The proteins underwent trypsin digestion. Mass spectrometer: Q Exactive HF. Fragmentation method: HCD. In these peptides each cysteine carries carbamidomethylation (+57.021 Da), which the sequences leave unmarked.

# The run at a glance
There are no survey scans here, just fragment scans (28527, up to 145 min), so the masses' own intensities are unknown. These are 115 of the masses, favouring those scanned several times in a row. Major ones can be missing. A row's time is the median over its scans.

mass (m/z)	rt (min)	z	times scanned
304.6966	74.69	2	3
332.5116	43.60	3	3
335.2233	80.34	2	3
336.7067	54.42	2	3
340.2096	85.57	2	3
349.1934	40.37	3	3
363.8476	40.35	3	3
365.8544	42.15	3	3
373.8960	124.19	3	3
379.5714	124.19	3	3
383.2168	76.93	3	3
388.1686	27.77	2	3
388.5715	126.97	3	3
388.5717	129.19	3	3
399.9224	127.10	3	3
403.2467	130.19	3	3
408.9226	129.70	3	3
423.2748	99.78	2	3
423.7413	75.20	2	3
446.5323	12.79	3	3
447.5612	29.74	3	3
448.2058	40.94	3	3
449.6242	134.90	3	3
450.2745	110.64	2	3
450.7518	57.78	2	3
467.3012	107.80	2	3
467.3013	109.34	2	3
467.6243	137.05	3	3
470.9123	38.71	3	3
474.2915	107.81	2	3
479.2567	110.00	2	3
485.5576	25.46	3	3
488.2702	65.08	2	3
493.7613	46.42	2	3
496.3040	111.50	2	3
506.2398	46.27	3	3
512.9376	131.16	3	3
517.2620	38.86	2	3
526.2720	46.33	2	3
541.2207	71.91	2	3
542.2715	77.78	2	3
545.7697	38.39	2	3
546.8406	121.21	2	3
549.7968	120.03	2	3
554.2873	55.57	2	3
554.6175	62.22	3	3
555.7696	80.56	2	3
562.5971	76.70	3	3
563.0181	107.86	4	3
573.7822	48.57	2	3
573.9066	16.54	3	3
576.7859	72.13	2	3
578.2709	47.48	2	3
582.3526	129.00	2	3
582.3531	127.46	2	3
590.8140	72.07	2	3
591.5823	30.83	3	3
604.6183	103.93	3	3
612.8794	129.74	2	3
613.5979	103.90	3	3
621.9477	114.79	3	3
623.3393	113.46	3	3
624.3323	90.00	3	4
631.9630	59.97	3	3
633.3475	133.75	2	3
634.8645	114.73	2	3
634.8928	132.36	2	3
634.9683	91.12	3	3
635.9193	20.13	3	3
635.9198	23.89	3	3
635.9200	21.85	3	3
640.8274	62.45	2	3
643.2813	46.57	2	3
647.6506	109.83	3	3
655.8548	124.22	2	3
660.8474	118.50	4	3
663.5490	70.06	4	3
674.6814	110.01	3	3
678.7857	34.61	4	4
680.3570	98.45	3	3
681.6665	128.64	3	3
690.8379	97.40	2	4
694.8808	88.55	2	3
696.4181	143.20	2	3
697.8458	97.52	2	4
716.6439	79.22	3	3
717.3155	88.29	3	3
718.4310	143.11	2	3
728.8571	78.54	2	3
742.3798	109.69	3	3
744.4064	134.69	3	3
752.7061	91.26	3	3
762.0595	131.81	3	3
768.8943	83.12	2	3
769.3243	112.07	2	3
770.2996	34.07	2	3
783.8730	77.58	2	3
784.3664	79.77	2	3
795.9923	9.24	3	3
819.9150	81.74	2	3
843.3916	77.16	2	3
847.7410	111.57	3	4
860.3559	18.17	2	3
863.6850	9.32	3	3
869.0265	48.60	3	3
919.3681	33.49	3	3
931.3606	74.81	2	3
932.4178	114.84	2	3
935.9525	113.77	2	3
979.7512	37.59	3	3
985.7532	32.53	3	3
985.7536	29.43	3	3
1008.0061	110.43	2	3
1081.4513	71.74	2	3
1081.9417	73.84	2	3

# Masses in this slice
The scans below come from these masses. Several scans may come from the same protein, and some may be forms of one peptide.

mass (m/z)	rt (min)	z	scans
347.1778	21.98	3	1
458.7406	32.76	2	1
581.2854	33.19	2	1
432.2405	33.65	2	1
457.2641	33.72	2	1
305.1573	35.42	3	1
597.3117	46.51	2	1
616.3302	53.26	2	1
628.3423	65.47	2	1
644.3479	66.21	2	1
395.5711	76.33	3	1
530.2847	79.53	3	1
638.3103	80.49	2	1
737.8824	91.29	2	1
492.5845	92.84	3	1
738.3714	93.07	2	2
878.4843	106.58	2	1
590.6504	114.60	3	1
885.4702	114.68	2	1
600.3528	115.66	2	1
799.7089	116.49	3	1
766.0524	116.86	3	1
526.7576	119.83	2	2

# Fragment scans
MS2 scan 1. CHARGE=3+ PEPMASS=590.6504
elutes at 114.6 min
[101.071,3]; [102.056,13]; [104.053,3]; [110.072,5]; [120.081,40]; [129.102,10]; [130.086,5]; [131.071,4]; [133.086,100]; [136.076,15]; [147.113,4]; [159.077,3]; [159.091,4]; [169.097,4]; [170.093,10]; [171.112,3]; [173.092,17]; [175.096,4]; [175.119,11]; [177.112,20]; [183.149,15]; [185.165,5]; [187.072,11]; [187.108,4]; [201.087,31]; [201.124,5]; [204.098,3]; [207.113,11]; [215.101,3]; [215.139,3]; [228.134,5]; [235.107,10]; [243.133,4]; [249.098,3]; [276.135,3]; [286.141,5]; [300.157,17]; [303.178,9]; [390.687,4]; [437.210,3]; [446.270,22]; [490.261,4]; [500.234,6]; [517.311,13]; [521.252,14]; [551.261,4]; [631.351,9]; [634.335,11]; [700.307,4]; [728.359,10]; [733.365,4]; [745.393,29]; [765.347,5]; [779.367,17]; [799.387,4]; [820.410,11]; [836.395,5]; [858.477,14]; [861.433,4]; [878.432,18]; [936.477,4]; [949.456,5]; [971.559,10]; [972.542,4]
Sequences that fit:
* AEVGEVDVLINNAGITR, probability 99%
Annotation:
[101.071,3] [?]; [102.056,13] [immonium E]; [104.053,3] [?]; [110.072,5] [?]; [120.081,40] [?]; [129.102,10] [?]; [130.086,5] [?]; [131.071,4] [?]; [133.086,100] [?]; [136.076,15] [?]; [147.113,4] [?]; [159.077,3] [?]; [159.091,4] [?]; [169.097,4] [?]; [170.093,10] [?]; [171.112,3] [?]; [173.092,17] [a2+]; [175.096,4] [?]; [175.119,11] [y1+]; [177.112,20] [?]; [183.149,15] [?]; [185.165,5] [?]; [187.072,11] [?]; [187.108,4] [?]; [201.087,31] [b2+]; [201.124,5] [?]; [204.098,3] [?]; [207.113,11] [?]; [215.101,3] [?]; [215.139,3] [?]; [228.134,5] [?]; [235.107,10] [?]; [243.133,4] [?]; [249.098,3] [?]; [276.135,3] [?]; [286.141,5] [int EVG]; [300.157,17] [b3+]; [303.178,9] [?]; [390.687,4] [?]; [437.210,3] [?]; [446.270,22] [y4+]; [490.261,4] [?]; [500.234,6] [?]; [517.311,13] [y5+]; [521.252,14] [?]; [551.261,4] [?]; [631.351,9] [y6+]; [634.335,11] [?]; [700.307,4] [b7+]; [728.359,10] [y7-NH3+]; [733.365,4] [?]; [745.393,29] [y7+]; [765.347,5] [?]; [779.367,17] [?]; [799.387,4] [b8+]; [820.410,11] [?]; [836.395,5] [?]; [858.477,14] [y8+]; [861.433,4] [?]; [878.432,18] [?]; [936.477,4] [?]; [949.456,5] [?]; [971.559,10] [y9+]; [972.542,4] [?]

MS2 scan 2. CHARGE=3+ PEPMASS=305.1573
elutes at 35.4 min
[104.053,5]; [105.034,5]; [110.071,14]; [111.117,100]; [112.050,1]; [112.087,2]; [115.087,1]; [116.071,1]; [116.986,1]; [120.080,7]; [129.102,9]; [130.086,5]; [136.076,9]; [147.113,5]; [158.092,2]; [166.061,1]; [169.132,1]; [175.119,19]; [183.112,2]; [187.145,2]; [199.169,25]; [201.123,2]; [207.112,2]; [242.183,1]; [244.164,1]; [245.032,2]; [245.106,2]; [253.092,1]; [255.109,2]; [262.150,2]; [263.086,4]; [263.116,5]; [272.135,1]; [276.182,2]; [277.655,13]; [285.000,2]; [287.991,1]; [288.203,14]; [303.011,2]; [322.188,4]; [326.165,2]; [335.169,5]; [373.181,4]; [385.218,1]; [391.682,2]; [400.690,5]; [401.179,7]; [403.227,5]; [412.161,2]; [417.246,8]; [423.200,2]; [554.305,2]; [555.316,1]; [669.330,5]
Sequences that fit:
* IMDHLER, probability 98%
Annotation:
[104.053,5] [immonium M]; [105.034,5] [?]; [110.071,14] [immonium H]; [111.117,100] [?]; [112.050,1] [?]; [112.087,2] [immonium R-NH3]; [115.087,1] [?]; [116.071,1] [?]; [116.986,1] [?]; [120.080,7] [?]; [129.102,9] [?]; [130.086,5] [?]; [136.076,9] [?]; [147.113,5] [?]; [158.092,2] [y1-NH3+]; [166.061,1] [?]; [169.132,1] [?]; [175.119,19] [y1+]; [183.112,2] [?]; [187.145,2] [?]; [199.169,25] [?]; [201.123,2] [?]; [207.112,2] [?]; [242.183,1] [?]; [244.164,1] [?]; [245.032,2] [?]; [245.106,2] [?]; [253.092,1] [?]; [255.109,2] [?]; [262.150,2] [?]; [263.086,4] [?]; [263.116,5] [?]; [272.135,1] [?]; [276.182,2] [?]; [277.655,13] [y4++]; [285.000,2] [?]; [287.991,1] [?]; [288.203,14] [?]; [303.011,2] [?]; [322.188,4] [?]; [326.165,2] [y5-H2O++]; [335.169,5] [y5++]; [373.181,4] [?]; [385.218,1] [?]; [391.682,2] [y6-H2O++]; [400.690,5] [y6++]; [401.179,7] [?]; [403.227,5] [?]; [412.161,2] [?]; [417.246,8] [y3+]; [423.200,2] [?]; [554.305,2] [y4+]; [555.316,1] [?]; [669.330,5] [y5+]

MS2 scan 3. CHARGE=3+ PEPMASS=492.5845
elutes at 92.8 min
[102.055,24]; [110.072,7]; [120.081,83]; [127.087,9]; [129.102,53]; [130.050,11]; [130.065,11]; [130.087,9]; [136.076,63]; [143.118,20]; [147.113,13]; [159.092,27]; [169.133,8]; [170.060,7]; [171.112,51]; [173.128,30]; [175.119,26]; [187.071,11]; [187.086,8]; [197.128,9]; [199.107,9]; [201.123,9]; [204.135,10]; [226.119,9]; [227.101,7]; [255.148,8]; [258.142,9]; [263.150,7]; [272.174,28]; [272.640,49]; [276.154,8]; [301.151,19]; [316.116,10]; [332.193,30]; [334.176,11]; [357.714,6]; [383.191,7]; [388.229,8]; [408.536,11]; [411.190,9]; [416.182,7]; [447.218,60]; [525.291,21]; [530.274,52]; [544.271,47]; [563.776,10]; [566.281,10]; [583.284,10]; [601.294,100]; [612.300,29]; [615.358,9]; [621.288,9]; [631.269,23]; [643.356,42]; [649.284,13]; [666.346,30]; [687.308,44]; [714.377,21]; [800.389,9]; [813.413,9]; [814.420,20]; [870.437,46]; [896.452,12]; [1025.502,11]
Sequences that fit:
* EGEIYGLIGPN[+0.9840]GAGK, probability 98%
Annotation:
[102.055,24] [a1+]; [110.072,7] [?]; [120.081,83] [?]; [127.087,9] [?]; [129.102,53] [y1-H2O+]; [130.050,11] [?]; [130.065,11] [?]; [130.087,9] [y1-NH3+]; [136.076,63] [immonium Y]; [143.118,20] [?]; [147.113,13] [y1+]; [159.092,27] [?]; [169.133,8] [?]; [170.060,7] [?]; [171.112,51] [?]; [173.128,30] [?]; [175.119,26] [?]; [187.071,11] [b2+]; [187.086,8] [?]; [197.128,9] [?]; [199.107,9] [?]; [201.123,9] [?]; [204.135,10] [y2+]; [226.119,9] [?]; [227.101,7] [?]; [255.148,8] [?]; [258.142,9] [y3-NH3+]; [263.150,7] [?]; [272.174,28] [?]; [272.640,49] [y6++]; [276.154,8] [?]; [301.151,19] [y7++]; [316.116,10] [b3+]; [332.193,30] [y4+]; [334.176,11] [int IYG]; [357.714,6] [?]; [383.191,7] [int IGPN[+0.9840]]; [388.229,8] [?]; [408.536,11] [?]; [411.190,9] [b4-H2O+]; [416.182,7] [?]; [447.218,60] [y5+]; [525.291,21] [?]; [530.274,52] [?]; [544.271,47] [y6+]; [563.776,10] [?]; [566.281,10] [?]; [583.284,10] [?]; [601.294,100] [y7+]; [612.300,29] [?]; [615.358,9] [?]; [621.288,9] [a6+]; [631.269,23] [b6-H2O+]; [643.356,42] [?]; [649.284,13] [b6+]; [666.346,30] [?]; [687.308,44] [?]; [714.377,21] [y8+]; [800.389,9] [?]; [813.413,9] [?]; [814.420,20] [?]; [870.437,46] [?]; [896.452,12] [?]; [1025.502,11] [?]

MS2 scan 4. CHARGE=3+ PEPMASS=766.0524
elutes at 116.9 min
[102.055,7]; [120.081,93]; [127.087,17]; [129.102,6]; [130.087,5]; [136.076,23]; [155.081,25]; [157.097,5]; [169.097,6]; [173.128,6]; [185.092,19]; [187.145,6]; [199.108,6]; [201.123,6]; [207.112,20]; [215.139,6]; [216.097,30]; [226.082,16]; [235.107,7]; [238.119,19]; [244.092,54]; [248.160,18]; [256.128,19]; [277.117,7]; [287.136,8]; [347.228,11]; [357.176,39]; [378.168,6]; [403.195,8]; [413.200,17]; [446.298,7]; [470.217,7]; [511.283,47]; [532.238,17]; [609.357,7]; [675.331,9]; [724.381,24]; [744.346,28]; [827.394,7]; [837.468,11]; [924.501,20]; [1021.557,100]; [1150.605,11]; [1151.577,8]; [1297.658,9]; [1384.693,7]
Sequences that fit:
* NEITGGATPASFEPSIDYVVTK, probability 99%
Annotation:
[102.055,7] [immonium E]; [120.081,93] [immonium F]; [127.087,17] [?]; [129.102,6] [y1-H2O+]; [130.087,5] [y1-NH3+]; [136.076,23] [immonium Y]; [155.081,25] [?]; [157.097,5] [int PS-CO]; [169.097,6] [int PA]; [173.128,6] [int SI-CO]; [185.092,19] [int PS]; [187.145,6] [?]; [199.108,6] [int TP]; [201.123,6] [int SI]; [207.112,20] [int SF-CO]; [215.139,6] [y4-NH3++]; [216.097,30] [a2+]; [226.082,16] [b2-H2O+]; [235.107,7] [int SF]; [238.119,19] [int PAS-H2O]; [244.092,54] [b2+]; [248.160,18] [y2+]; [256.128,19] [int PAS]; [277.117,7] [int FE]; [287.136,8] [int TGGA]; [347.228,11] [y3+]; [357.176,39] [b3+]; [378.168,6] [int DYV]; [403.195,8] [int PASF]; [413.200,17] [int PSID]; [446.298,7] [y4+]; [470.217,7] [?]; [511.283,47] [y9++]; [532.238,17] [int PASFE]; [609.357,7] [y5+]; [675.331,9] [int PSIDYV]; [724.381,24] [y6+]; [744.346,28] [b8+]; [827.394,7] [?]; [837.468,11] [y7+]; [924.501,20] [y8+]; [1021.557,100] [y9+]; [1150.605,11] [y10+]; [1151.577,8] [?]; [1297.658,9] [y11+]; [1384.693,7] [y12+]

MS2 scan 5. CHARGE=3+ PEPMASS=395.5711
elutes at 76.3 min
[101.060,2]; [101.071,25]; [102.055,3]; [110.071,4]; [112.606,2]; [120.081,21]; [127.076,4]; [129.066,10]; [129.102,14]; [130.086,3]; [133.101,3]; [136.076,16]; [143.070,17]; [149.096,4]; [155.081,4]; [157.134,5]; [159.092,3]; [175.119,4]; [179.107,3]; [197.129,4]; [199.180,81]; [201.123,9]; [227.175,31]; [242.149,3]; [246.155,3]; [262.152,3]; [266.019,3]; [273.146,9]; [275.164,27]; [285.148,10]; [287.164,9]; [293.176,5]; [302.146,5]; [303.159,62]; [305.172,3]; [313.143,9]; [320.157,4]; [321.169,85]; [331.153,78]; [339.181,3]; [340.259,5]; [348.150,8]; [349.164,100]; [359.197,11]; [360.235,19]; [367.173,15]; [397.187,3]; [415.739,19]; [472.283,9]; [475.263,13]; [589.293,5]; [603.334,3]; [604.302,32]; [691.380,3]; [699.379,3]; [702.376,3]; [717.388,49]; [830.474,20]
Sequences that fit:
* GAILILEDGRK, probability 99%
Annotation:
[101.060,2] [?]; [101.071,25] [a2+]; [102.055,3] [immonium E]; [110.071,4] [?]; [112.606,2] [?]; [120.081,21] [?]; [127.076,4] [?]; [129.066,10] [b2+]; [129.102,14] [y1-H2O+]; [130.086,3] [y1-NH3+]; [133.101,3] [?]; [136.076,16] [?]; [143.070,17] [?]; [149.096,4] [?]; [155.081,4] [?]; [157.134,5] [?]; [159.092,3] [?]; [175.119,4] [?]; [179.107,3] [?]; [197.129,4] [?]; [199.180,81] [?]; [201.123,9] [?]; [227.175,31] [?]; [242.149,3] [b3+]; [246.155,3] [?]; [262.152,3] [?]; [266.019,3] [?]; [273.146,9] [?]; [275.164,27] [?]; [285.148,10] [?]; [287.164,9] [?]; [293.176,5] [?]; [302.146,5] [?]; [303.159,62] [?]; [305.172,3] [?]; [313.143,9] [?]; [320.157,4] [?]; [321.169,85] [?]; [331.153,78] [?]; [339.181,3] [?]; [340.259,5] [int ILI]; [348.150,8] [?]; [349.164,100] [?]; [359.197,11] [y6++]; [360.235,19] [y3+]; [367.173,15] [?]; [397.187,3] [?]; [415.739,19] [y7++]; [472.283,9] [y8++]; [475.263,13] [y4+]; [589.293,5] [?]; [603.334,3] [?]; [604.302,32] [y5+]; [691.380,3] [?]; [699.379,3] [y6-H2O+]; [702.376,3] [?]; [717.388,49] [y6+]; [830.474,20] [y7+]

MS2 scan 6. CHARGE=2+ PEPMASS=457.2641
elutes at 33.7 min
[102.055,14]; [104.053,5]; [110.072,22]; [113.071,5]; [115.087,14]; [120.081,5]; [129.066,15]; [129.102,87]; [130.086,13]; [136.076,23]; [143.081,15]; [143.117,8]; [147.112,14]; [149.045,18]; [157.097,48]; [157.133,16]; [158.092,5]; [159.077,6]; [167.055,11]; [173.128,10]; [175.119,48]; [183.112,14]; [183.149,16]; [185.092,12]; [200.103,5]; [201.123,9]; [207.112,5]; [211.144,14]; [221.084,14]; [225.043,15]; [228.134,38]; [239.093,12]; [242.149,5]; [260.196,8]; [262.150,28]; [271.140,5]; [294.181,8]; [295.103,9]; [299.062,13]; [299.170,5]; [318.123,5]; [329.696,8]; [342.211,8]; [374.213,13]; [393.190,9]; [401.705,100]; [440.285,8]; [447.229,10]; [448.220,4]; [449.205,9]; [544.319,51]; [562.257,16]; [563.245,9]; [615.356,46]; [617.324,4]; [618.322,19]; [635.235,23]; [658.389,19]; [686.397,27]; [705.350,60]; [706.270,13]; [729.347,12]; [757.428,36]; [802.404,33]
Sequences that fit:
* GVAAAGLAQR, probability 99%
Annotation:
[102.055,14] [?]; [104.053,5] [?]; [110.072,22] [?]; [113.071,5] [?]; [115.087,14] [?]; [120.081,5] [?]; [129.066,15] [?]; [129.102,87] [a2+]; [130.086,13] [?]; [136.076,23] [?]; [143.081,15] [?]; [143.117,8] [?]; [147.112,14] [?]; [149.045,18] [?]; [157.097,48] [b2+]; [157.133,16] [?]; [158.092,5] [y1-NH3+]; [159.077,6] [?]; [167.055,11] [?]; [173.128,10] [?]; [175.119,48] [y1+]; [183.112,14] [?]; [183.149,16] [?]; [185.092,12] [?]; [200.103,5] [int AAG]; [201.123,9] [?]; [207.112,5] [?]; [211.144,14] [?]; [221.084,14] [?]; [225.043,15] [?]; [228.134,38] [b3+]; [239.093,12] [?]; [242.149,5] [int VAA]; [260.196,8] [?]; [262.150,28] [?]; [271.140,5] [int AAAG]; [294.181,8] [?]; [295.103,9] [?]; [299.062,13] [?]; [299.170,5] [b4+]; [318.123,5] [?]; [329.696,8] [?]; [342.211,8] [?]; [374.213,13] [y3+]; [393.190,9] [?]; [401.705,100] [?]; [440.285,8] [?]; [447.229,10] [?]; [448.220,4] [?]; [449.205,9] [?]; [544.319,51] [y5+]; [562.257,16] [?]; [563.245,9] [?]; [615.356,46] [y6+]; [617.324,4] [?]; [618.322,19] [?]; [635.235,23] [?]; [658.389,19] [?]; [686.397,27] [y7+]; [705.350,60] [?]; [706.270,13] [?]; [729.347,12] [?]; [757.428,36] [y8+]; [802.404,33] [?]

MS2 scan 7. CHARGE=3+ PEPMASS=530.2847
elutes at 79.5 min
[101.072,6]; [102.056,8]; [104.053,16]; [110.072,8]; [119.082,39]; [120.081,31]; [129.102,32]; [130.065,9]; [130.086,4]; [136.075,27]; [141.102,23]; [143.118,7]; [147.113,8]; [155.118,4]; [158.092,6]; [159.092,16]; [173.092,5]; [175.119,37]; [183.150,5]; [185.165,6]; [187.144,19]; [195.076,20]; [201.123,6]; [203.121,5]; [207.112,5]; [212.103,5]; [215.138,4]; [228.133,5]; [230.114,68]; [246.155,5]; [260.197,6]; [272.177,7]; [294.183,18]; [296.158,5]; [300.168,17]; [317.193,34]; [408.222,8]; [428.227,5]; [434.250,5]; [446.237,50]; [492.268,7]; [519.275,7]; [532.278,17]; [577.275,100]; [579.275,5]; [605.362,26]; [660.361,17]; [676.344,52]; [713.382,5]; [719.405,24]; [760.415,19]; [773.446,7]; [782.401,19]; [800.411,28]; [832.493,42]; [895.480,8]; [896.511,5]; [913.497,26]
Sequences that fit:
* KVEVAEGSLVMEAAR, probability 99%
Annotation:
[101.072,6] [?]; [102.056,8] [immonium E]; [104.053,16] [immonium M]; [110.072,8] [?]; [119.082,39] [?]; [120.081,31] [?]; [129.102,32] [?]; [130.065,9] [?]; [130.086,4] [?]; [136.075,27] [?]; [141.102,23] [?]; [143.118,7] [?]; [147.113,8] [?]; [155.118,4] [?]; [158.092,6] [y1-NH3+]; [159.092,16] [?]; [173.092,5] [?]; [175.119,37] [y1+]; [183.150,5] [?]; [185.165,6] [?]; [187.144,19] [?]; [195.076,20] [?]; [201.123,6] [int SL]; [203.121,5] [?]; [207.112,5] [?]; [212.103,5] [?]; [215.138,4] [?]; [228.133,5] [?]; [230.114,68] [?]; [246.155,5] [y2+]; [260.197,6] [?]; [272.177,7] [?]; [294.183,18] [?]; [296.158,5] [?]; [300.168,17] [y3-NH3+]; [317.193,34] [y3+]; [408.222,8] [?]; [428.227,5] [y4-H2O+]; [434.250,5] [?]; [446.237,50] [y4+]; [492.268,7] [?]; [519.275,7] [?]; [532.278,17] [?]; [577.275,100] [y5+]; [579.275,5] [?]; [605.362,26] [?]; [660.361,17] [?]; [676.344,52] [y6+]; [713.382,5] [b7+]; [719.405,24] [?]; [760.415,19] [?]; [773.446,7] [?]; [782.401,19] [b8-H2O+]; [800.411,28] [b8+]; [832.493,42] [?]; [895.480,8] [b9-H2O+]; [896.511,5] [?]; [913.497,26] [b9+]

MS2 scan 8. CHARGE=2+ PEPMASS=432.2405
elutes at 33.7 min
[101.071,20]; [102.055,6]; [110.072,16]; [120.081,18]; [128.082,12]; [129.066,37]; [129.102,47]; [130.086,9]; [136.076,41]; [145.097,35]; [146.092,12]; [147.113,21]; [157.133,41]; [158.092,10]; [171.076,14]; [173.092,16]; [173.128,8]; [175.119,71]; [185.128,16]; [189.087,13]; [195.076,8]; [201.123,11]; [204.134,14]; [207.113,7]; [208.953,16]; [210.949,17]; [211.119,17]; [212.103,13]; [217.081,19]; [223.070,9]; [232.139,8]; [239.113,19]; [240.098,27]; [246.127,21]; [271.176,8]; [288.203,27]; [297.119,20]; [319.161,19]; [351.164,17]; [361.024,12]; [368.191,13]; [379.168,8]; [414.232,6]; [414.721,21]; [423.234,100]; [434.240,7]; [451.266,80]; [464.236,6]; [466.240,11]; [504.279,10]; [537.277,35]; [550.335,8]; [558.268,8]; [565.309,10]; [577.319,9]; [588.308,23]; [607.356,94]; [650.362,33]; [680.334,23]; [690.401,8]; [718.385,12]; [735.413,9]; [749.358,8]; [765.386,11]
Sequences that fit:
* QQGVYLR, probability 99%
Annotation:
[101.071,20] [a1+]; [102.055,6] [?]; [110.072,16] [?]; [120.081,18] [?]; [128.082,12] [?]; [129.066,37] [?]; [129.102,47] [?]; [130.086,9] [?]; [136.076,41] [immonium Y]; [145.097,35] [?]; [146.092,12] [?]; [147.113,21] [?]; [157.133,41] [?]; [158.092,10] [y1-NH3+]; [171.076,14] [?]; [173.092,16] [?]; [173.128,8] [?]; [175.119,71] [y1+]; [185.128,16] [?]; [189.087,13] [?]; [195.076,8] [?]; [201.123,11] [?]; [204.134,14] [?]; [207.113,7] [?]; [208.953,16] [?]; [210.949,17] [?]; [211.119,17] [?]; [212.103,13] [?]; [217.081,19] [?]; [223.070,9] [?]; [232.139,8] [?]; [239.113,19] [b2-H2O+]; [240.098,27] [b2-NH3+]; [246.127,21] [?]; [271.176,8] [y2-NH3+]; [288.203,27] [y2+]; [297.119,20] [b3-NH3+]; [319.161,19] [?]; [351.164,17] [?]; [361.024,12] [?]; [368.191,13] [?]; [379.168,8] [?]; [414.232,6] [?]; [414.721,21] [?]; [423.234,100] [parent-H2O++]; [434.240,7] [y3-NH3+]; [451.266,80] [y3+]; [464.236,6] [?]; [466.240,11] [?]; [504.279,10] [?]; [537.277,35] [?]; [550.335,8] [y4+]; [558.268,8] [b5-H2O+]; [565.309,10] [?]; [577.319,9] [?]; [588.308,23] [?]; [607.356,94] [y5+]; [650.362,33] [?]; [680.334,23] [?]; [690.401,8] [?]; [718.385,12] [y6-NH3+]; [735.413,9] [y6+]; [749.358,8] [?]; [765.386,11] [?]

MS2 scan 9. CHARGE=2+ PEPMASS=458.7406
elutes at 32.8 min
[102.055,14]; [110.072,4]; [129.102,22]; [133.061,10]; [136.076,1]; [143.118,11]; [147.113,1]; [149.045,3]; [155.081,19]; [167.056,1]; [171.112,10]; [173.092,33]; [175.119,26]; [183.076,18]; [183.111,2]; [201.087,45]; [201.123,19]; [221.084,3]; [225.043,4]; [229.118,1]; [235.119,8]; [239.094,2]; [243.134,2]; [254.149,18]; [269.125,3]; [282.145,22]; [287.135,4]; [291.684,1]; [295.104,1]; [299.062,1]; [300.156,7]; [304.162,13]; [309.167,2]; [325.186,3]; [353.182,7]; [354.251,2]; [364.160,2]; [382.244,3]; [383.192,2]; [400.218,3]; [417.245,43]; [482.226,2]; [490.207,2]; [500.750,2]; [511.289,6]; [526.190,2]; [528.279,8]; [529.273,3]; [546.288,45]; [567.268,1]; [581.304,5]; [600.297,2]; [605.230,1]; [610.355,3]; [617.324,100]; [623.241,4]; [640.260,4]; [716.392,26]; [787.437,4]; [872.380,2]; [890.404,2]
Sequences that fit:
* EAVAEIER, probability 99%
Annotation:
[102.055,14] [a1+]; [110.072,4] [?]; [129.102,22] [?]; [133.061,10] [?]; [136.076,1] [?]; [143.118,11] [int AV-CO]; [147.113,1] [?]; [149.045,3] [?]; [155.081,19] [?]; [167.056,1] [?]; [171.112,10] [int AV]; [173.092,33] [a2+]; [175.119,26] [y1+]; [183.076,18] [b2-H2O+]; [183.111,2] [?]; [201.087,45] [b2+]; [201.123,19] [?]; [221.084,3] [?]; [225.043,4] [?]; [229.118,1] [?]; [235.119,8] [?]; [239.094,2] [?]; [243.134,2] [int EI]; [254.149,18] [?]; [269.125,3] [?]; [282.145,22] [b3-H2O+]; [287.135,4] [y2-NH3+]; [291.684,1] [?]; [295.104,1] [?]; [299.062,1] [?]; [300.156,7] [b3+]; [304.162,13] [y2+]; [309.167,2] [y5++]; [325.186,3] [?]; [353.182,7] [b4-H2O+]; [354.251,2] [?]; [364.160,2] [?]; [382.244,3] [?]; [383.192,2] [?]; [400.218,3] [y3-NH3+]; [417.245,43] [y3+]; [482.226,2] [b5-H2O+]; [490.207,2] [?]; [500.750,2] [?]; [511.289,6] [?]; [526.190,2] [?]; [528.279,8] [y4-H2O+]; [529.273,3] [?]; [546.288,45] [y4+]; [567.268,1] [?]; [581.304,5] [?]; [600.297,2] [y5-NH3+]; [605.230,1] [?]; [610.355,3] [?]; [617.324,100] [y5+]; [623.241,4] [?]; [640.260,4] [?]; [716.392,26] [y6+]; [787.437,4] [y7+]; [872.380,2] [?]; [890.404,2] [?]

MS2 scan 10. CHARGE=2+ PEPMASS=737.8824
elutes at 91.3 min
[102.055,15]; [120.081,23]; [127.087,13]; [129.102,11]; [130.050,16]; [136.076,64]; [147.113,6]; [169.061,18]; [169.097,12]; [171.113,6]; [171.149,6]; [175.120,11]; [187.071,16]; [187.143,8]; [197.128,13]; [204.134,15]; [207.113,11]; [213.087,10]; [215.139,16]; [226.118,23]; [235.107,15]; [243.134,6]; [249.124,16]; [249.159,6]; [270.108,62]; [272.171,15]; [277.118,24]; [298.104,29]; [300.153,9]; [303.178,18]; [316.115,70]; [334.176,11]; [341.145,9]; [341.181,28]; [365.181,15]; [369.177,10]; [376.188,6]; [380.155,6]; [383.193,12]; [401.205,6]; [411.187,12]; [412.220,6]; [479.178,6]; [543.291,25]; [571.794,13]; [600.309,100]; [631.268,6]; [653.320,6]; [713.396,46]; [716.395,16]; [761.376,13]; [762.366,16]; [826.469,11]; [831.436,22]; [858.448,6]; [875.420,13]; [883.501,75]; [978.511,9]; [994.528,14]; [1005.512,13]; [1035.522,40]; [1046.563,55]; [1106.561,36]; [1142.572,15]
Against scan 3, this peptide measures about 0.98 Da lighter. The peaks in common include that scan's b2+, b3+, y1+ and y2+. Moved by the same mass: that scan's y6+ to 543.291, y7+ to 600.309, y8+ to 713.396.
Sequences that fit:
* EGEIYGLIGPNGAGK, probability 99%
Annotation:
[102.055,15] [a1+]; [120.081,23] [?]; [127.087,13] [?]; [129.102,11] [y1-H2O+]; [130.050,16] [?]; [136.076,64] [immonium Y]; [147.113,6] [y1+]; [169.061,18] [b2-H2O+]; [169.097,12] [?]; [171.113,6] [int GL]; [171.149,6] [?]; [175.120,11] [?]; [187.071,16] [b2+]; [187.143,8] [?]; [197.128,13] [?]; [204.134,15] [y2+]; [207.113,11] [?]; [213.087,10] [?]; [215.139,16] [int EI-CO]; [226.118,23] [?]; [235.107,15] [?]; [243.134,6] [int EI]; [249.124,16] [?]; [249.159,6] [?]; [270.108,62] [?]; [272.171,15] [?]; [277.118,24] [?]; [298.104,29] [b3-H2O+]; [300.153,9] [int GEI]; [303.178,18] [?]; [316.115,70] [b3+]; [334.176,11] [int IYG]; [341.145,9] [?]; [341.181,28] [?]; [365.181,15] [?]; [369.177,10] [?]; [376.188,6] [?]; [380.155,6] [?]; [383.193,12] [?]; [401.205,6] [?]; [411.187,12] [b4-H2O+]; [412.220,6] [?]; [479.178,6] [?]; [543.291,25] [y6+]; [571.794,13] [?]; [600.309,100] [y7+]; [631.268,6] [b6-H2O+]; [653.320,6] [?]; [713.396,46] [y8+]; [716.395,16] [?]; [761.376,13] [?]; [762.366,16] [b7+]; [826.469,11] [?]; [831.436,22] [?]; [858.448,6] [?]; [875.420,13] [?]; [883.501,75] [y10+]; [978.511,9] [?]; [994.528,14] [?]; [1005.512,13] [?]; [1035.522,40] [?]; [1046.563,55] [y11+]; [1106.561,36] [?]; [1142.572,15] [?]

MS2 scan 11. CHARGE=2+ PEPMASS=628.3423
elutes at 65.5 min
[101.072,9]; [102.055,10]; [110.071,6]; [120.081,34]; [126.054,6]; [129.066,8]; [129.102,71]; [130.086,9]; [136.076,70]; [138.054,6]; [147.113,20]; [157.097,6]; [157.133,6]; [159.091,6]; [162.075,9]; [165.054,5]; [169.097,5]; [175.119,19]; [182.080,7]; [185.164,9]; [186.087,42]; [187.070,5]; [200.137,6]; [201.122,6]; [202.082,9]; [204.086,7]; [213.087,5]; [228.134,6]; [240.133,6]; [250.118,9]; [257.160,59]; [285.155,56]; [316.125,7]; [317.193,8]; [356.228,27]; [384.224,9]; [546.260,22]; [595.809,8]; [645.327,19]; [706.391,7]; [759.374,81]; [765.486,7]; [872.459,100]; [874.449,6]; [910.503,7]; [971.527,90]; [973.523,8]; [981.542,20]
Sequences that fit:
* GAGVVLNVNDAAR, probability 99%
Annotation:
[101.072,9] [a2+]; [102.055,10] [?]; [110.071,6] [?]; [120.081,34] [?]; [126.054,6] [?]; [129.066,8] [b2+]; [129.102,71] [int GV-CO]; [130.086,9] [?]; [136.076,70] [?]; [138.054,6] [?]; [147.113,20] [?]; [157.097,6] [int GV]; [157.133,6] [?]; [159.091,6] [?]; [162.075,9] [?]; [165.054,5] [?]; [169.097,5] [?]; [175.119,19] [y1+]; [182.080,7] [?]; [185.164,9] [?]; [186.087,42] [b3+]; [187.070,5] [int DA]; [200.137,6] [?]; [201.122,6] [?]; [202.082,9] [?]; [204.086,7] [?]; [213.087,5] [?]; [228.134,6] [int LN]; [240.133,6] [?]; [250.118,9] [?]; [257.160,59] [a4+]; [285.155,56] [b4+]; [316.125,7] [?]; [317.193,8] [y3+]; [356.228,27] [a5+]; [384.224,9] [b5+]; [546.260,22] [y5+]; [595.809,8] [?]; [645.327,19] [y6+]; [706.391,7] [?]; [759.374,81] [y7+]; [765.486,7] [?]; [872.459,100] [y8+]; [874.449,6] [?]; [910.503,7] [?]; [971.527,90] [y9+]; [973.523,8] [?]; [981.542,20] [?]

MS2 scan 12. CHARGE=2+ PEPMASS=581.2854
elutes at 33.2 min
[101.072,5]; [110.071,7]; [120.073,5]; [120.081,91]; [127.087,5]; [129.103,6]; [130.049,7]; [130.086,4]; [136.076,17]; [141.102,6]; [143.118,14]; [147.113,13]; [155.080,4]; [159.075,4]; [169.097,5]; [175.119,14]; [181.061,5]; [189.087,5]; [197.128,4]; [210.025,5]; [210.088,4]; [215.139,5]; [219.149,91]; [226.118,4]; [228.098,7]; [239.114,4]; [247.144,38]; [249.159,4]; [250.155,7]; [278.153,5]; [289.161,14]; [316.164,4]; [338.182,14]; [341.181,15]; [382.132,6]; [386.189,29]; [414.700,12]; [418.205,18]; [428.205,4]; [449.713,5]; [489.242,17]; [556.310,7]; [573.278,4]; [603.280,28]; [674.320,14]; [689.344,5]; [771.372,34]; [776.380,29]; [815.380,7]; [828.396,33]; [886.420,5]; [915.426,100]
Sequences that fit:
* VFSGPANAEGGR, probability 99%
Annotation:
[101.072,5] [?]; [110.071,7] [?]; [120.073,5] [?]; [120.081,91] [immonium F]; [127.087,5] [int GP-CO]; [129.103,6] [?]; [130.049,7] [?]; [130.086,4] [?]; [136.076,17] [?]; [141.102,6] [int PA-CO]; [143.118,14] [?]; [147.113,13] [?]; [155.080,4] [int GP]; [159.075,4] [?]; [169.097,5] [int PA]; [175.119,14] [y1+]; [181.061,5] [?]; [189.087,5] [?]; [197.128,4] [?]; [210.025,5] [?]; [210.088,4] [?]; [215.139,5] [?]; [219.149,91] [a2+]; [226.118,4] [int GPA]; [228.098,7] [?]; [239.114,4] [?]; [247.144,38] [b2+]; [249.159,4] [?]; [250.155,7] [?]; [278.153,5] [?]; [289.161,14] [y3+]; [316.164,4] [b3-H2O+]; [338.182,14] [?]; [341.181,15] [?]; [382.132,6] [?]; [386.189,29] [y8++]; [414.700,12] [y9++]; [418.205,18] [y4+]; [428.205,4] [?]; [449.713,5] [?]; [489.242,17] [y5+]; [556.310,7] [?]; [573.278,4] [?]; [603.280,28] [y6+]; [674.320,14] [y7+]; [689.344,5] [?]; [771.372,34] [y8+]; [776.380,29] [?]; [815.380,7] [?]; [828.396,33] [y9+]; [886.420,5] [?]; [915.426,100] [y10+]

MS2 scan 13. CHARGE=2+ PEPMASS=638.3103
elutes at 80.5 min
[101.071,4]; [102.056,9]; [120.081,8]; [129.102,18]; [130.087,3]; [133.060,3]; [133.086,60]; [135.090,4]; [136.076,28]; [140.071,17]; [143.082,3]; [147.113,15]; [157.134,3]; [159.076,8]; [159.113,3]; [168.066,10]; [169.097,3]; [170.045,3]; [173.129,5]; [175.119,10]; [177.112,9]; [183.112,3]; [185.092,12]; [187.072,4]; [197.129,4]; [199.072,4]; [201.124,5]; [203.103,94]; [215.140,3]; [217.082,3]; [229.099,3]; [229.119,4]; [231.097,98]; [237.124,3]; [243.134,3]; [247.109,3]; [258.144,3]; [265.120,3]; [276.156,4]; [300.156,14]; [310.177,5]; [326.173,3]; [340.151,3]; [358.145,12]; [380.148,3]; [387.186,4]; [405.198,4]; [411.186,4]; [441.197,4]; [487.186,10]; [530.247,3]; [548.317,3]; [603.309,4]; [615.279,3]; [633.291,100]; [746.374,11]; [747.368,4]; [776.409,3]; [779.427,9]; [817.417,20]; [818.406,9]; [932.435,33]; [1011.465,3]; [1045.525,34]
Sequences that fit:
* TELDALPMEEK, probability 99%
Annotation:
[101.071,4] [?]; [102.056,9] [immonium E]; [120.081,8] [?]; [129.102,18] [y1-H2O+]; [130.087,3] [y1-NH3+]; [133.060,3] [?]; [133.086,60] [?]; [135.090,4] [?]; [136.076,28] [?]; [140.071,17] [?]; [143.082,3] [?]; [147.113,15] [y1+]; [157.134,3] [?]; [159.076,8] [int DA-CO]; [159.113,3] [?]; [168.066,10] [?]; [169.097,3] [?]; [170.045,3] [?]; [173.129,5] [?]; [175.119,10] [?]; [177.112,9] [?]; [183.112,3] [?]; [185.092,12] [?]; [187.072,4] [int DA]; [197.129,4] [?]; [199.072,4] [?]; [201.124,5] [int LD-CO]; [203.103,94] [a2+]; [215.140,3] [int EL-CO]; [217.082,3] [?]; [229.099,3] [int PM]; [229.119,4] [int LD]; [231.097,98] [b2+]; [237.124,3] [?]; [243.134,3] [int EL]; [247.109,3] [?]; [258.144,3] [y2-H2O+]; [265.120,3] [?]; [276.156,4] [y2+]; [300.156,14] [int LDA]; [310.177,5] [?]; [326.173,3] [b3-H2O+]; [340.151,3] [?]; [358.145,12] [int PME]; [380.148,3] [?]; [387.186,4] [y3-H2O+]; [405.198,4] [y3+]; [411.186,4] [?]; [441.197,4] [b4-H2O+]; [487.186,10] [int PMEE]; [530.247,3] [b5+]; [548.317,3] [?]; [603.309,4] [?]; [615.279,3] [y5-H2O+]; [633.291,100] [y5+]; [746.374,11] [y6+]; [747.368,4] [?]; [776.409,3] [?]; [779.427,9] [?]; [817.417,20] [y7+]; [818.406,9] [?]; [932.435,33] [y8+]; [1011.465,3] [?]; [1045.525,34] [y9+]

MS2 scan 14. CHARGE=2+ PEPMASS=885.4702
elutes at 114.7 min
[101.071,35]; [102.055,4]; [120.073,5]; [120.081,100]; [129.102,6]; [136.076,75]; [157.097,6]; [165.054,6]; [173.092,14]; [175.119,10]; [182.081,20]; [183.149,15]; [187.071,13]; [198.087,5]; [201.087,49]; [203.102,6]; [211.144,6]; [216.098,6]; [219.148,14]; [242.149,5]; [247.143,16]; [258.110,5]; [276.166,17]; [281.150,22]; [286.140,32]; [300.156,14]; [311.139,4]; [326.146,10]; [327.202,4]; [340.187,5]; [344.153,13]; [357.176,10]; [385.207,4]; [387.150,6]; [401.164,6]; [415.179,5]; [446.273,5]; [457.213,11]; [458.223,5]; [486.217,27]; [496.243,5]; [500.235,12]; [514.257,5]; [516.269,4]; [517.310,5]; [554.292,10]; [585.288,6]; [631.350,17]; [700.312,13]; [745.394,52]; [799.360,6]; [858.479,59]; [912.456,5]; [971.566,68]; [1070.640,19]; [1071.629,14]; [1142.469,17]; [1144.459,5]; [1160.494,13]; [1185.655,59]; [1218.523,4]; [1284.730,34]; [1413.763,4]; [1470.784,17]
The same neutral mass as scan 1, at another charge and at about the same time. Recurring here: that scan's b7+, y1+, y4+, y5+, y6+, y7+, y8+ and y9+.
Sequences that fit:
* AEVGEVDVLINNAGITR, probability 99%
Annotation:
[101.071,35] [?]; [102.055,4] [immonium E]; [120.073,5] [?]; [120.081,100] [?]; [129.102,6] [int VG-CO]; [136.076,75] [?]; [157.097,6] [int VG]; [165.054,6] [?]; [173.092,14] [a2+]; [175.119,10] [y1+]; [182.081,20] [?]; [183.149,15] [?]; [187.071,13] [int GE]; [198.087,5] [?]; [201.087,49] [b2+]; [203.102,6] [?]; [211.144,6] [?]; [216.098,6] [?]; [219.148,14] [?]; [242.149,5] [int AGI]; [247.143,16] [?]; [258.110,5] [?]; [276.166,17] [y2+]; [281.150,22] [?]; [286.140,32] [int EVG]; [300.156,14] [b3+]; [311.139,4] [?]; [326.146,10] [?]; [327.202,4] [?]; [340.187,5] [?]; [344.153,13] [?]; [357.176,10] [b4+]; [385.207,4] [int VGEV]; [387.150,6] [?]; [401.164,6] [int GEVD]; [415.179,5] [int EVGE]; [446.273,5] [y4+]; [457.213,11] [?]; [458.223,5] [a5+]; [486.217,27] [b5+]; [496.243,5] [?]; [500.235,12] [?]; [514.257,5] [?]; [516.269,4] [?]; [517.310,5] [y5+]; [554.292,10] [?]; [585.288,6] [b6+]; [631.350,17] [y6+]; [700.312,13] [b7+]; [745.394,52] [y7+]; [799.360,6] [?]; [858.479,59] [y8+]; [912.456,5] [b9+]; [971.566,68] [y9+]; [1070.640,19] [y10+]; [1071.629,14] [?]; [1142.469,17] [?]; [1144.459,5] [?]; [1160.494,13] [?]; [1185.655,59] [y11+]; [1218.523,4] [?]; [1284.730,34] [y12+]; [1413.763,4] [y13+]; [1470.784,17] [y14+]

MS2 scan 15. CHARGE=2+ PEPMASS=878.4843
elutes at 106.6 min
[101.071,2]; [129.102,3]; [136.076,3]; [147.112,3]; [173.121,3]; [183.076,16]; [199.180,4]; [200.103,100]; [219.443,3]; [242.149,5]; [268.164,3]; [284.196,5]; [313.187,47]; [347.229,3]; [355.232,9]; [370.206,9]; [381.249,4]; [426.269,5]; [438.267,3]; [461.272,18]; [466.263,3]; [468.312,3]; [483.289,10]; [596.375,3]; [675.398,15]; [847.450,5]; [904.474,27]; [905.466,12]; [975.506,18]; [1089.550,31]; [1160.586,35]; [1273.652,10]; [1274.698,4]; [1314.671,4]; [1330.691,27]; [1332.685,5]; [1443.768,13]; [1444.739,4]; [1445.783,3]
Sequences that fit:
* AQILGLANAGGDTINSIK, probability 99%
Annotation:
[101.071,2] [immonium Q]; [129.102,3] [y1-H2O+]; [136.076,3] [?]; [147.112,3] [y1+]; [173.121,3] [?]; [183.076,16] [b2-NH3+]; [199.180,4] [?]; [200.103,100] [b2+]; [219.443,3] [?]; [242.149,5] [int QI]; [268.164,3] [?]; [284.196,5] [int ILG]; [313.187,47] [b3+]; [347.229,3] [y3+]; [355.232,9] [int QIL]; [370.206,9] [int LANA]; [381.249,4] [?]; [426.269,5] [b4+]; [438.267,3] [?]; [461.272,18] [y4+]; [466.263,3] [b5-NH3+]; [468.312,3] [?]; [483.289,10] [b5+]; [596.375,3] [b6+]; [675.398,15] [y6+]; [847.450,5] [y8+]; [904.474,27] [y9+]; [905.466,12] [?]; [975.506,18] [y10+]; [1089.550,31] [y11+]; [1160.586,35] [y12+]; [1273.652,10] [y13+]; [1274.698,4] [?]; [1314.671,4] [?]; [1330.691,27] [y14+]; [1332.685,5] [?]; [1443.768,13] [y15+]; [1444.739,4] [?]; [1445.783,3] [?]

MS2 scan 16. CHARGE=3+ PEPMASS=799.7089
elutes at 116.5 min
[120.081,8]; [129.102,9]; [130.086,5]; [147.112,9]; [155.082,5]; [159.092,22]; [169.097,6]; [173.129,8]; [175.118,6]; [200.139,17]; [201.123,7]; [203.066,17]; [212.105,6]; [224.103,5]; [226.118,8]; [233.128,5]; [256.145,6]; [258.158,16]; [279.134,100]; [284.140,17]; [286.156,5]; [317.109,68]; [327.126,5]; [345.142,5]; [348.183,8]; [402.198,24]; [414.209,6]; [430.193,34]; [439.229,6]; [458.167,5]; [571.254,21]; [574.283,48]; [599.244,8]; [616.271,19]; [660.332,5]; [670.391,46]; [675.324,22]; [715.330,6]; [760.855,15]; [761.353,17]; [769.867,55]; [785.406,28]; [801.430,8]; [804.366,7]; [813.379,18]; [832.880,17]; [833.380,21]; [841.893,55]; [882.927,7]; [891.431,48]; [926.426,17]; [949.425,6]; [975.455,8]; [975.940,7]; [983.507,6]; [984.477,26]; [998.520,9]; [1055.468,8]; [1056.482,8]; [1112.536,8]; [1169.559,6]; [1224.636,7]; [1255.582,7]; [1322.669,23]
Sequences that fit:
* SDNLWVGSPWSIENHTPENSK, probability 99%
Annotation:
[120.081,8] [?]; [129.102,9] [y1-H2O+]; [130.086,5] [y1-NH3+]; [147.112,9] [y1+]; [155.082,5] [?]; [159.092,22] [immonium W]; [169.097,6] [?]; [173.129,8] [int SI-CO]; [175.118,6] [?]; [200.139,17] [?]; [201.123,7] [int SI]; [203.066,17] [b2+]; [212.105,6] [?]; [224.103,5] [?]; [226.118,8] [?]; [233.128,5] [?]; [256.145,6] [int PW-CO]; [258.158,16] [int WV-CO]; [279.134,100] [y5-NH3++]; [284.140,17] [int PW]; [286.156,5] [int WV]; [317.109,68] [b3+]; [327.126,5] [?]; [345.142,5] [?]; [348.183,8] [y3+]; [402.198,24] [a4+]; [414.209,6] [?]; [430.193,34] [b4+]; [439.229,6] [?]; [458.167,5] [?]; [571.254,21] [?]; [574.283,48] [y5+]; [599.244,8] [b5-NH3+]; [616.271,19] [b5+]; [660.332,5] [?]; [670.391,46] [?]; [675.324,22] [y6+]; [715.330,6] [b6+]; [760.855,15] [y13-H2O++]; [761.353,17] [y13-NH3++]; [769.867,55] [y13++]; [785.406,28] [?]; [801.430,8] [?]; [804.366,7] [y14-H2O++]; [813.379,18] [y14++]; [832.880,17] [y15-H2O++]; [833.380,21] [y15-NH3++]; [841.893,55] [y15++]; [882.927,7] [y16-NH3++]; [891.431,48] [y16++]; [926.426,17] [y8+]; [949.425,6] [?]; [975.455,8] [y17-H2O++]; [975.940,7] [y17-NH3++]; [983.507,6] [?]; [984.477,26] [y17++]; [998.520,9] [?]; [1055.468,8] [y9+]; [1056.482,8] [?]; [1112.536,8] [?]; [1169.559,6] [?]; [1224.636,7] [?]; [1255.582,7] [y11+]; [1322.669,23] [?]

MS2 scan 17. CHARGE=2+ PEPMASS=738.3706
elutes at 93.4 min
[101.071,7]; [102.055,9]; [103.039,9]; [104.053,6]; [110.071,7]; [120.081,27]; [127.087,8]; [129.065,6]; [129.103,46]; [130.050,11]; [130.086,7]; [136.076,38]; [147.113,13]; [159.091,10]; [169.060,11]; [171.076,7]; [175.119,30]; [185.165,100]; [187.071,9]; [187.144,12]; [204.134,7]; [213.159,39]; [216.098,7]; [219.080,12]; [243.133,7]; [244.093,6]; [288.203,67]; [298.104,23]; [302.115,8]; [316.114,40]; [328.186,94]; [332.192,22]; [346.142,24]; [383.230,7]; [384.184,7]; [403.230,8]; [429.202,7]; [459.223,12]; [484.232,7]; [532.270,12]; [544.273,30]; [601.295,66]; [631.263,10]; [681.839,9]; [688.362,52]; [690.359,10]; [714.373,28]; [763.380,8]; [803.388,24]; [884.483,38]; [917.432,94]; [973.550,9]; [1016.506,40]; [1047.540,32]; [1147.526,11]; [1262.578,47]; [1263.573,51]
Same neutral mass as scan 3, in a different charge state. Recurring here: that scan's b2+, b3+, y1+, y2+, y4+, y6+, y7+ and y8+.
Sequences that fit:
* EGEIYGLIGPN[+0.9840]GAGK, probability 98%
Annotation:
[101.071,7] [?]; [102.055,9] [a1+]; [103.039,9] [?]; [104.053,6] [?]; [110.071,7] [?]; [120.081,27] [?]; [127.087,8] [?]; [129.065,6] [?]; [129.103,46] [y1-H2O+]; [130.050,11] [?]; [130.086,7] [y1-NH3+]; [136.076,38] [immonium Y]; [147.113,13] [y1+]; [159.091,10] [?]; [169.060,11] [b2-H2O+]; [171.076,7] [?]; [175.119,30] [?]; [185.165,100] [?]; [187.071,9] [b2+]; [187.144,12] [?]; [204.134,7] [y2+]; [213.159,39] [?]; [216.098,7] [?]; [219.080,12] [?]; [243.133,7] [?]; [244.093,6] [int N[+0.9840]GA]; [288.203,67] [?]; [298.104,23] [b3-H2O+]; [302.115,8] [?]; [316.114,40] [b3+]; [328.186,94] [?]; [332.192,22] [y4+]; [346.142,24] [?]; [383.230,7] [?]; [384.184,7] [?]; [403.230,8] [?]; [429.202,7] [b4+]; [459.223,12] [?]; [484.232,7] [?]; [532.270,12] [?]; [544.273,30] [y6+]; [601.295,66] [y7+]; [631.263,10] [?]; [681.839,9] [?]; [688.362,52] [?]; [690.359,10] [?]; [714.373,28] [y8+]; [763.380,8] [?]; [803.388,24] [?]; [884.483,38] [y10+]; [917.432,94] [?]; [973.550,9] [?]; [1016.506,40] [?]; [1047.540,32] [y11+]; [1147.526,11] [?]; [1262.578,47] [?]; [1263.573,51] [?]

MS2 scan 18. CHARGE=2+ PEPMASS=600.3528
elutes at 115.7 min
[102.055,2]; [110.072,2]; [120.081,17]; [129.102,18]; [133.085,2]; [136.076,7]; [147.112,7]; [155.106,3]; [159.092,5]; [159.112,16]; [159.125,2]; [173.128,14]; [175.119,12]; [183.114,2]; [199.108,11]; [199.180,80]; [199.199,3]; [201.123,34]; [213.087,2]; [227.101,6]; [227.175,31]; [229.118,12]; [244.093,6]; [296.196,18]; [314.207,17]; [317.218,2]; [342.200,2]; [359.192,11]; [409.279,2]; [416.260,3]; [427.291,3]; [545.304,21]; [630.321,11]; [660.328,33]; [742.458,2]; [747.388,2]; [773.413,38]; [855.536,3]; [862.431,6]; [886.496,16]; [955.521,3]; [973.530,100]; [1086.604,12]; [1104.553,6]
Sequences that fit:
* ILSLLDEQLR, probability 99%
Annotation:
[102.055,2] [immonium E]; [110.072,2] [?]; [120.081,17] [?]; [129.102,18] [?]; [133.085,2] [?]; [136.076,7] [?]; [147.112,7] [?]; [155.106,3] [?]; [159.092,5] [?]; [159.112,16] [?]; [159.125,2] [?]; [173.128,14] [int LS-CO]; [175.119,12] [y1+]; [183.114,2] [int LS-H2O]; [199.108,11] [?]; [199.180,80] [a2+]; [199.199,3] [?]; [201.123,34] [int LS]; [213.087,2] [?]; [227.101,6] [?]; [227.175,31] [b2+]; [229.118,12] [int LD]; [244.093,6] [?]; [296.196,18] [b3-H2O+]; [314.207,17] [b3+]; [317.218,2] [?]; [342.200,2] [int LLD]; [359.192,11] [?]; [409.279,2] [b4-H2O+]; [416.260,3] [y3+]; [427.291,3] [b4+]; [545.304,21] [y4+]; [630.321,11] [?]; [660.328,33] [y5+]; [742.458,2] [?]; [747.388,2] [?]; [773.413,38] [y6+]; [855.536,3] [?]; [862.431,6] [?]; [886.496,16] [y7+]; [955.521,3] [y8-H2O+]; [973.530,100] [y8+]; [1086.604,12] [y9+]; [1104.553,6] [?]

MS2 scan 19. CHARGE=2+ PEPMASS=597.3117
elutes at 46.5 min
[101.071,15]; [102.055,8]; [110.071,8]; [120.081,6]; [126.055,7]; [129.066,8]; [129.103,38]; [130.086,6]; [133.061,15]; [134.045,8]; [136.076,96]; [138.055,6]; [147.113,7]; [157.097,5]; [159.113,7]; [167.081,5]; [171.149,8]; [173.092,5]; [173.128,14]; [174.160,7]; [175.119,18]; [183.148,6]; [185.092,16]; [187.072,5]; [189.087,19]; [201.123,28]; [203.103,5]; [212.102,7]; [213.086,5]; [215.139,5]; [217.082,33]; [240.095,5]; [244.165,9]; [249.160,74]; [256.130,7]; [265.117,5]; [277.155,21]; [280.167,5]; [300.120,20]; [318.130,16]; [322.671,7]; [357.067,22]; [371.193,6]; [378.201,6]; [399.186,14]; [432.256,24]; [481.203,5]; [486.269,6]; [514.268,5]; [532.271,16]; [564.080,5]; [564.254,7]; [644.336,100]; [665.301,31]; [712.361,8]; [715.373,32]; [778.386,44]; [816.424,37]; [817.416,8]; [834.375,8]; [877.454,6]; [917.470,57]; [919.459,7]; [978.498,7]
Sequences that fit:
* LYTTAPDSVAR, probability 99%
Annotation:
[101.071,15] [?]; [102.055,8] [?]; [110.071,8] [?]; [120.081,6] [?]; [126.055,7] [?]; [129.066,8] [?]; [129.103,38] [?]; [130.086,6] [?]; [133.061,15] [?]; [134.045,8] [?]; [136.076,96] [immonium Y]; [138.055,6] [?]; [147.113,7] [?]; [157.097,5] [?]; [159.113,7] [?]; [167.081,5] [?]; [171.149,8] [?]; [173.092,5] [int TA]; [173.128,14] [?]; [174.160,7] [?]; [175.119,18] [y1+]; [183.148,6] [?]; [185.092,16] [int PD-CO]; [187.072,5] [?]; [189.087,19] [?]; [201.123,28] [?]; [203.103,5] [int TT]; [212.102,7] [?]; [213.086,5] [int PD]; [215.139,5] [?]; [217.082,33] [?]; [240.095,5] [?]; [244.165,9] [?]; [249.160,74] [a2+]; [256.130,7] [?]; [265.117,5] [int YT]; [277.155,21] [b2+]; [280.167,5] [?]; [300.120,20] [int PDS]; [318.130,16] [?]; [322.671,7] [y6++]; [357.067,22] [?]; [371.193,6] [int TTAP]; [378.201,6] [b3+]; [399.186,14] [int PDSV]; [432.256,24] [y4+]; [481.203,5] [?]; [486.269,6] [?]; [514.268,5] [?]; [532.271,16] [b5-H2O+]; [564.080,5] [?]; [564.254,7] [?]; [644.336,100] [y6+]; [665.301,31] [?]; [712.361,8] [?]; [715.373,32] [y7+]; [778.386,44] [?]; [816.424,37] [y8+]; [817.416,8] [?]; [834.375,8] [?]; [877.454,6] [?]; [917.470,57] [y9+]; [919.459,7] [?]; [978.498,7] [?]

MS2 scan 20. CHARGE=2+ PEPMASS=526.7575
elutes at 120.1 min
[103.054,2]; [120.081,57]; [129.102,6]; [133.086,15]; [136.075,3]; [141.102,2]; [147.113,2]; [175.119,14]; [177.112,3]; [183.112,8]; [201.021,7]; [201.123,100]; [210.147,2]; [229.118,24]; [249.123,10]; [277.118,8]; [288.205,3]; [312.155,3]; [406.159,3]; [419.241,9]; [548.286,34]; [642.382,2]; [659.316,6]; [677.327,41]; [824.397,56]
Sequences that fit:
* DLFEEMIR, probability 99%
Annotation:
[103.054,2] [?]; [120.081,57] [immonium F]; [129.102,6] [?]; [133.086,15] [?]; [136.075,3] [?]; [141.102,2] [?]; [147.113,2] [?]; [175.119,14] [y1+]; [177.112,3] [?]; [183.112,8] [?]; [201.021,7] [?]; [201.123,100] [a2+]; [210.147,2] [?]; [229.118,24] [b2+]; [249.123,10] [int FE-CO]; [277.118,8] [int FE]; [288.205,3] [y2+]; [312.155,3] [?]; [406.159,3] [int FEE]; [419.241,9] [y3+]; [548.286,34] [y4+]; [642.382,2] [?]; [659.316,6] [y5-H2O+]; [677.327,41] [y5+]; [824.397,56] [y6+]

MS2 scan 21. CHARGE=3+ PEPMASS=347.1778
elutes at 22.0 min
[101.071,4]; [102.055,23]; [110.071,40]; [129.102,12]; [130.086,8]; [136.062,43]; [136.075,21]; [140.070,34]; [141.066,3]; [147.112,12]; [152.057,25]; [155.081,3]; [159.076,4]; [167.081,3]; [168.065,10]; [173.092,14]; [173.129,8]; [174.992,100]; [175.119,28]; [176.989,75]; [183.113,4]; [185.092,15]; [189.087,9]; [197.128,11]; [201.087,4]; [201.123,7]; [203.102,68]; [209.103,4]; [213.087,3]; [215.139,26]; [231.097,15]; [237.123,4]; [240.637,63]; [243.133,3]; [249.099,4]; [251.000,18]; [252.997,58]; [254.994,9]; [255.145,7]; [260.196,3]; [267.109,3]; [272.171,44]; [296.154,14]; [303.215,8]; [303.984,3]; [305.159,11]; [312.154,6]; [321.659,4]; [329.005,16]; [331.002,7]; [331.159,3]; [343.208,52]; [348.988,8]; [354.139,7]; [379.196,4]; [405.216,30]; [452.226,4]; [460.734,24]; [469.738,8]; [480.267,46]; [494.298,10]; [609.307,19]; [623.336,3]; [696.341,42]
Sequences that fit:
* TELSEHAPR, probability 99%
Annotation:
[101.071,4] [?]; [102.055,23] [immonium E]; [110.071,40] [immonium H]; [129.102,12] [?]; [130.086,8] [?]; [136.062,43] [?]; [136.075,21] [?]; [140.070,34] [?]; [141.066,3] [?]; [147.112,12] [?]; [152.057,25] [?]; [155.081,3] [?]; [159.076,4] [?]; [167.081,3] [?]; [168.065,10] [?]; [173.092,14] [?]; [173.129,8] [int LS-CO]; [174.992,100] [?]; [175.119,28] [y1+]; [176.989,75] [?]; [183.113,4] [int LS-H2O]; [185.092,15] [?]; [189.087,9] [?]; [197.128,11] [?]; [201.087,4] [?]; [201.123,7] [int LS]; [203.102,68] [a2+]; [209.103,4] [int HA]; [213.087,3] [b2-H2O+]; [215.139,26] [int EL-CO]; [231.097,15] [b2+]; [237.123,4] [?]; [240.637,63] [y4++]; [243.133,3] [int EL]; [249.099,4] [int EH-H2O]; [251.000,18] [?]; [252.997,58] [?]; [254.994,9] [?]; [255.145,7] [y2-NH3+]; [260.196,3] [?]; [267.109,3] [int EH]; [272.171,44] [y2+]; [296.154,14] [y5-H2O++]; [303.215,8] [?]; [303.984,3] [?]; [305.159,11] [y5++]; [312.154,6] [?]; [321.659,4] [?]; [329.005,16] [?]; [331.002,7] [?]; [331.159,3] [?]; [343.208,52] [y3+]; [348.988,8] [?]; [354.139,7] [int SEH]; [379.196,4] [?]; [405.216,30] [y7++]; [452.226,4] [?]; [460.734,24] [y8-H2O++]; [469.738,8] [y8++]; [480.267,46] [y4+]; [494.298,10] [?]; [609.307,19] [y5+]; [623.336,3] [?]; [696.341,42] [y6+]

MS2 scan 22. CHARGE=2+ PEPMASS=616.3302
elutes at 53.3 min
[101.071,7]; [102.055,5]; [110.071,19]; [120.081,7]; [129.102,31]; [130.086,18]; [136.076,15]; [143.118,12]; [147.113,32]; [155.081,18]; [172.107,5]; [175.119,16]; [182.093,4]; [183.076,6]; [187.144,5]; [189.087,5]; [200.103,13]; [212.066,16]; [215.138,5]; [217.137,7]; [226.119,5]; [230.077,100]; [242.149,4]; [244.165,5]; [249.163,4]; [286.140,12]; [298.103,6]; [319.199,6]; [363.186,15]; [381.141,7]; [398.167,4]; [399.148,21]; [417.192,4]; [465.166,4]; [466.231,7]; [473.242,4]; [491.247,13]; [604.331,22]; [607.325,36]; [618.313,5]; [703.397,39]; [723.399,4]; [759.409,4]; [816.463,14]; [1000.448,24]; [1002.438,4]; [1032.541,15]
Sequences that fit:
* QADTIVLQTDK, probability 99%
Annotation:
[101.071,7] [a1+]; [102.055,5] [?]; [110.071,19] [?]; [120.081,7] [?]; [129.102,31] [y1-H2O+]; [130.086,18] [y1-NH3+]; [136.076,15] [?]; [143.118,12] [?]; [147.113,32] [y1+]; [155.081,18] [?]; [172.107,5] [a2+]; [175.119,16] [?]; [182.093,4] [b2-H2O+]; [183.076,6] [b2-NH3+]; [187.144,5] [int TI-CO]; [189.087,5] [?]; [200.103,13] [b2+]; [212.066,16] [?]; [215.138,5] [int TI]; [217.137,7] [?]; [226.119,5] [?]; [230.077,100] [?]; [242.149,4] [int LQ]; [244.165,5] [?]; [249.163,4] [?]; [286.140,12] [?]; [298.103,6] [b3-NH3+]; [319.199,6] [?]; [363.186,15] [y3+]; [381.141,7] [?]; [398.167,4] [b4-H2O+]; [399.148,21] [b4-NH3+]; [417.192,4] [?]; [465.166,4] [?]; [466.231,7] [?]; [473.242,4] [?]; [491.247,13] [y4+]; [604.331,22] [y5+]; [607.325,36] [parent-H2O++]; [618.313,5] [?]; [703.397,39] [y6+]; [723.399,4] [b7-H2O+]; [759.409,4] [?]; [816.463,14] [?]; [1000.448,24] [?]; [1002.438,4] [?]; [1032.541,15] [?]

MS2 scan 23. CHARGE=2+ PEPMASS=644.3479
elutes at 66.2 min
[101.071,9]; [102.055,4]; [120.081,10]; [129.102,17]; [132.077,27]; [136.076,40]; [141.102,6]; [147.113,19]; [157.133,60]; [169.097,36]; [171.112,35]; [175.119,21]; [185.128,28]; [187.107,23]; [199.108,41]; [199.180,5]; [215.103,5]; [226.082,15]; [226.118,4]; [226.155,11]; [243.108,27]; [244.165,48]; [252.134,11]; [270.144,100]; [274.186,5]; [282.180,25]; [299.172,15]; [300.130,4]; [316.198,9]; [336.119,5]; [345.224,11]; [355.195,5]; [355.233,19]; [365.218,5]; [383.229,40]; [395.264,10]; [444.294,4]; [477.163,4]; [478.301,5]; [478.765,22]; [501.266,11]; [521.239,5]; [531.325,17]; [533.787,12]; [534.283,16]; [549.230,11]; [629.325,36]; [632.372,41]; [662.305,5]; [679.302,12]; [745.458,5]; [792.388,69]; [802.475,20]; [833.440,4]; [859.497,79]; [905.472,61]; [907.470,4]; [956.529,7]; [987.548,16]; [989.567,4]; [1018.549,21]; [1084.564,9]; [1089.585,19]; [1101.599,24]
Sequences that fit:
* TPAIIYGAGAEPK, probability 99%
Annotation:
[101.071,9] [?]; [102.055,4] [immonium E]; [120.081,10] [?]; [129.102,17] [y1-H2O+]; [132.077,27] [?]; [136.076,40] [immonium Y]; [141.102,6] [int PA-CO]; [147.113,19] [y1+]; [157.133,60] [int AI-CO]; [169.097,36] [int PA]; [171.112,35] [a2+]; [175.119,21] [?]; [185.128,28] [int AI]; [187.107,23] [?]; [199.108,41] [b2+]; [199.180,5] [?]; [215.103,5] [?]; [226.082,15] [?]; [226.118,4] [?]; [226.155,11] [y2-H2O+]; [243.108,27] [?]; [244.165,48] [y2+]; [252.134,11] [b3-H2O+]; [270.144,100] [b3+]; [274.186,5] [?]; [282.180,25] [int PAI]; [299.172,15] [?]; [300.130,4] [?]; [316.198,9] [?]; [336.119,5] [?]; [345.224,11] [?]; [355.195,5] [y3-H2O+]; [355.233,19] [a4+]; [365.218,5] [b4-H2O+]; [383.229,40] [b4+]; [395.264,10] [int PAII]; [444.294,4] [?]; [477.163,4] [?]; [478.301,5] [b5-H2O+]; [478.765,22] [?]; [501.266,11] [y5+]; [521.239,5] [?]; [531.325,17] [?]; [533.787,12] [?]; [534.283,16] [?]; [549.230,11] [?]; [629.325,36] [y7+]; [632.372,41] [?]; [662.305,5] [?]; [679.302,12] [?]; [745.458,5] [?]; [792.388,69] [y8+]; [802.475,20] [?]; [833.440,4] [?]; [859.497,79] [?]; [905.472,61] [y9+]; [907.470,4] [?]; [956.529,7] [?]; [987.548,16] [?]; [989.567,4] [?]; [1018.549,21] [y10+]; [1084.564,9] [?]; [1089.585,19] [y11+]; [1101.599,24] [?]

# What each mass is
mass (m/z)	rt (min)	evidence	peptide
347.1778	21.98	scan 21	TELSEHAPR
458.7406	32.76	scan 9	EAVAEIER
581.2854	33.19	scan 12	VFSGPANAEGGR
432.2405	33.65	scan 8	QQGVYLR
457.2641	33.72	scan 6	GVAAAGLAQR
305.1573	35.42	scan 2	IMDHLER
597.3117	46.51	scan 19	LYTTAPDSVAR
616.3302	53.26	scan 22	QADTIVLQTDK
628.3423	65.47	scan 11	GAGVVLNVNDAAR
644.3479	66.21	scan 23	TPAIIYGAGAEPK
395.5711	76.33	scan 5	GAILILEDGRK
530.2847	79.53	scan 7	KVEVAEGSLVMEAAR
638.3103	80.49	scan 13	TELDALPMEEK
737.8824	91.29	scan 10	EGEIYGLIGPNGAGK
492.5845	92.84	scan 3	EGEIYGLIGPN[+0.9840]GAGK
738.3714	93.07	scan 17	EGEIYGLIGPN[+0.9840]GAGK
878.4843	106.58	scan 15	AQILGLANAGGDTINSIK
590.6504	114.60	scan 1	AEVGEVDVLINNAGITR
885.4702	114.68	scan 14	AEVGEVDVLINNAGITR
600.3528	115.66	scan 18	ILSLLDEQLR
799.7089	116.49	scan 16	SDNLWVGSPWSIENHTPENSK
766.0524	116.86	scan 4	NEITGGATPASFEPSIDYVVTK
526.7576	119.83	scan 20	DLFEEMIR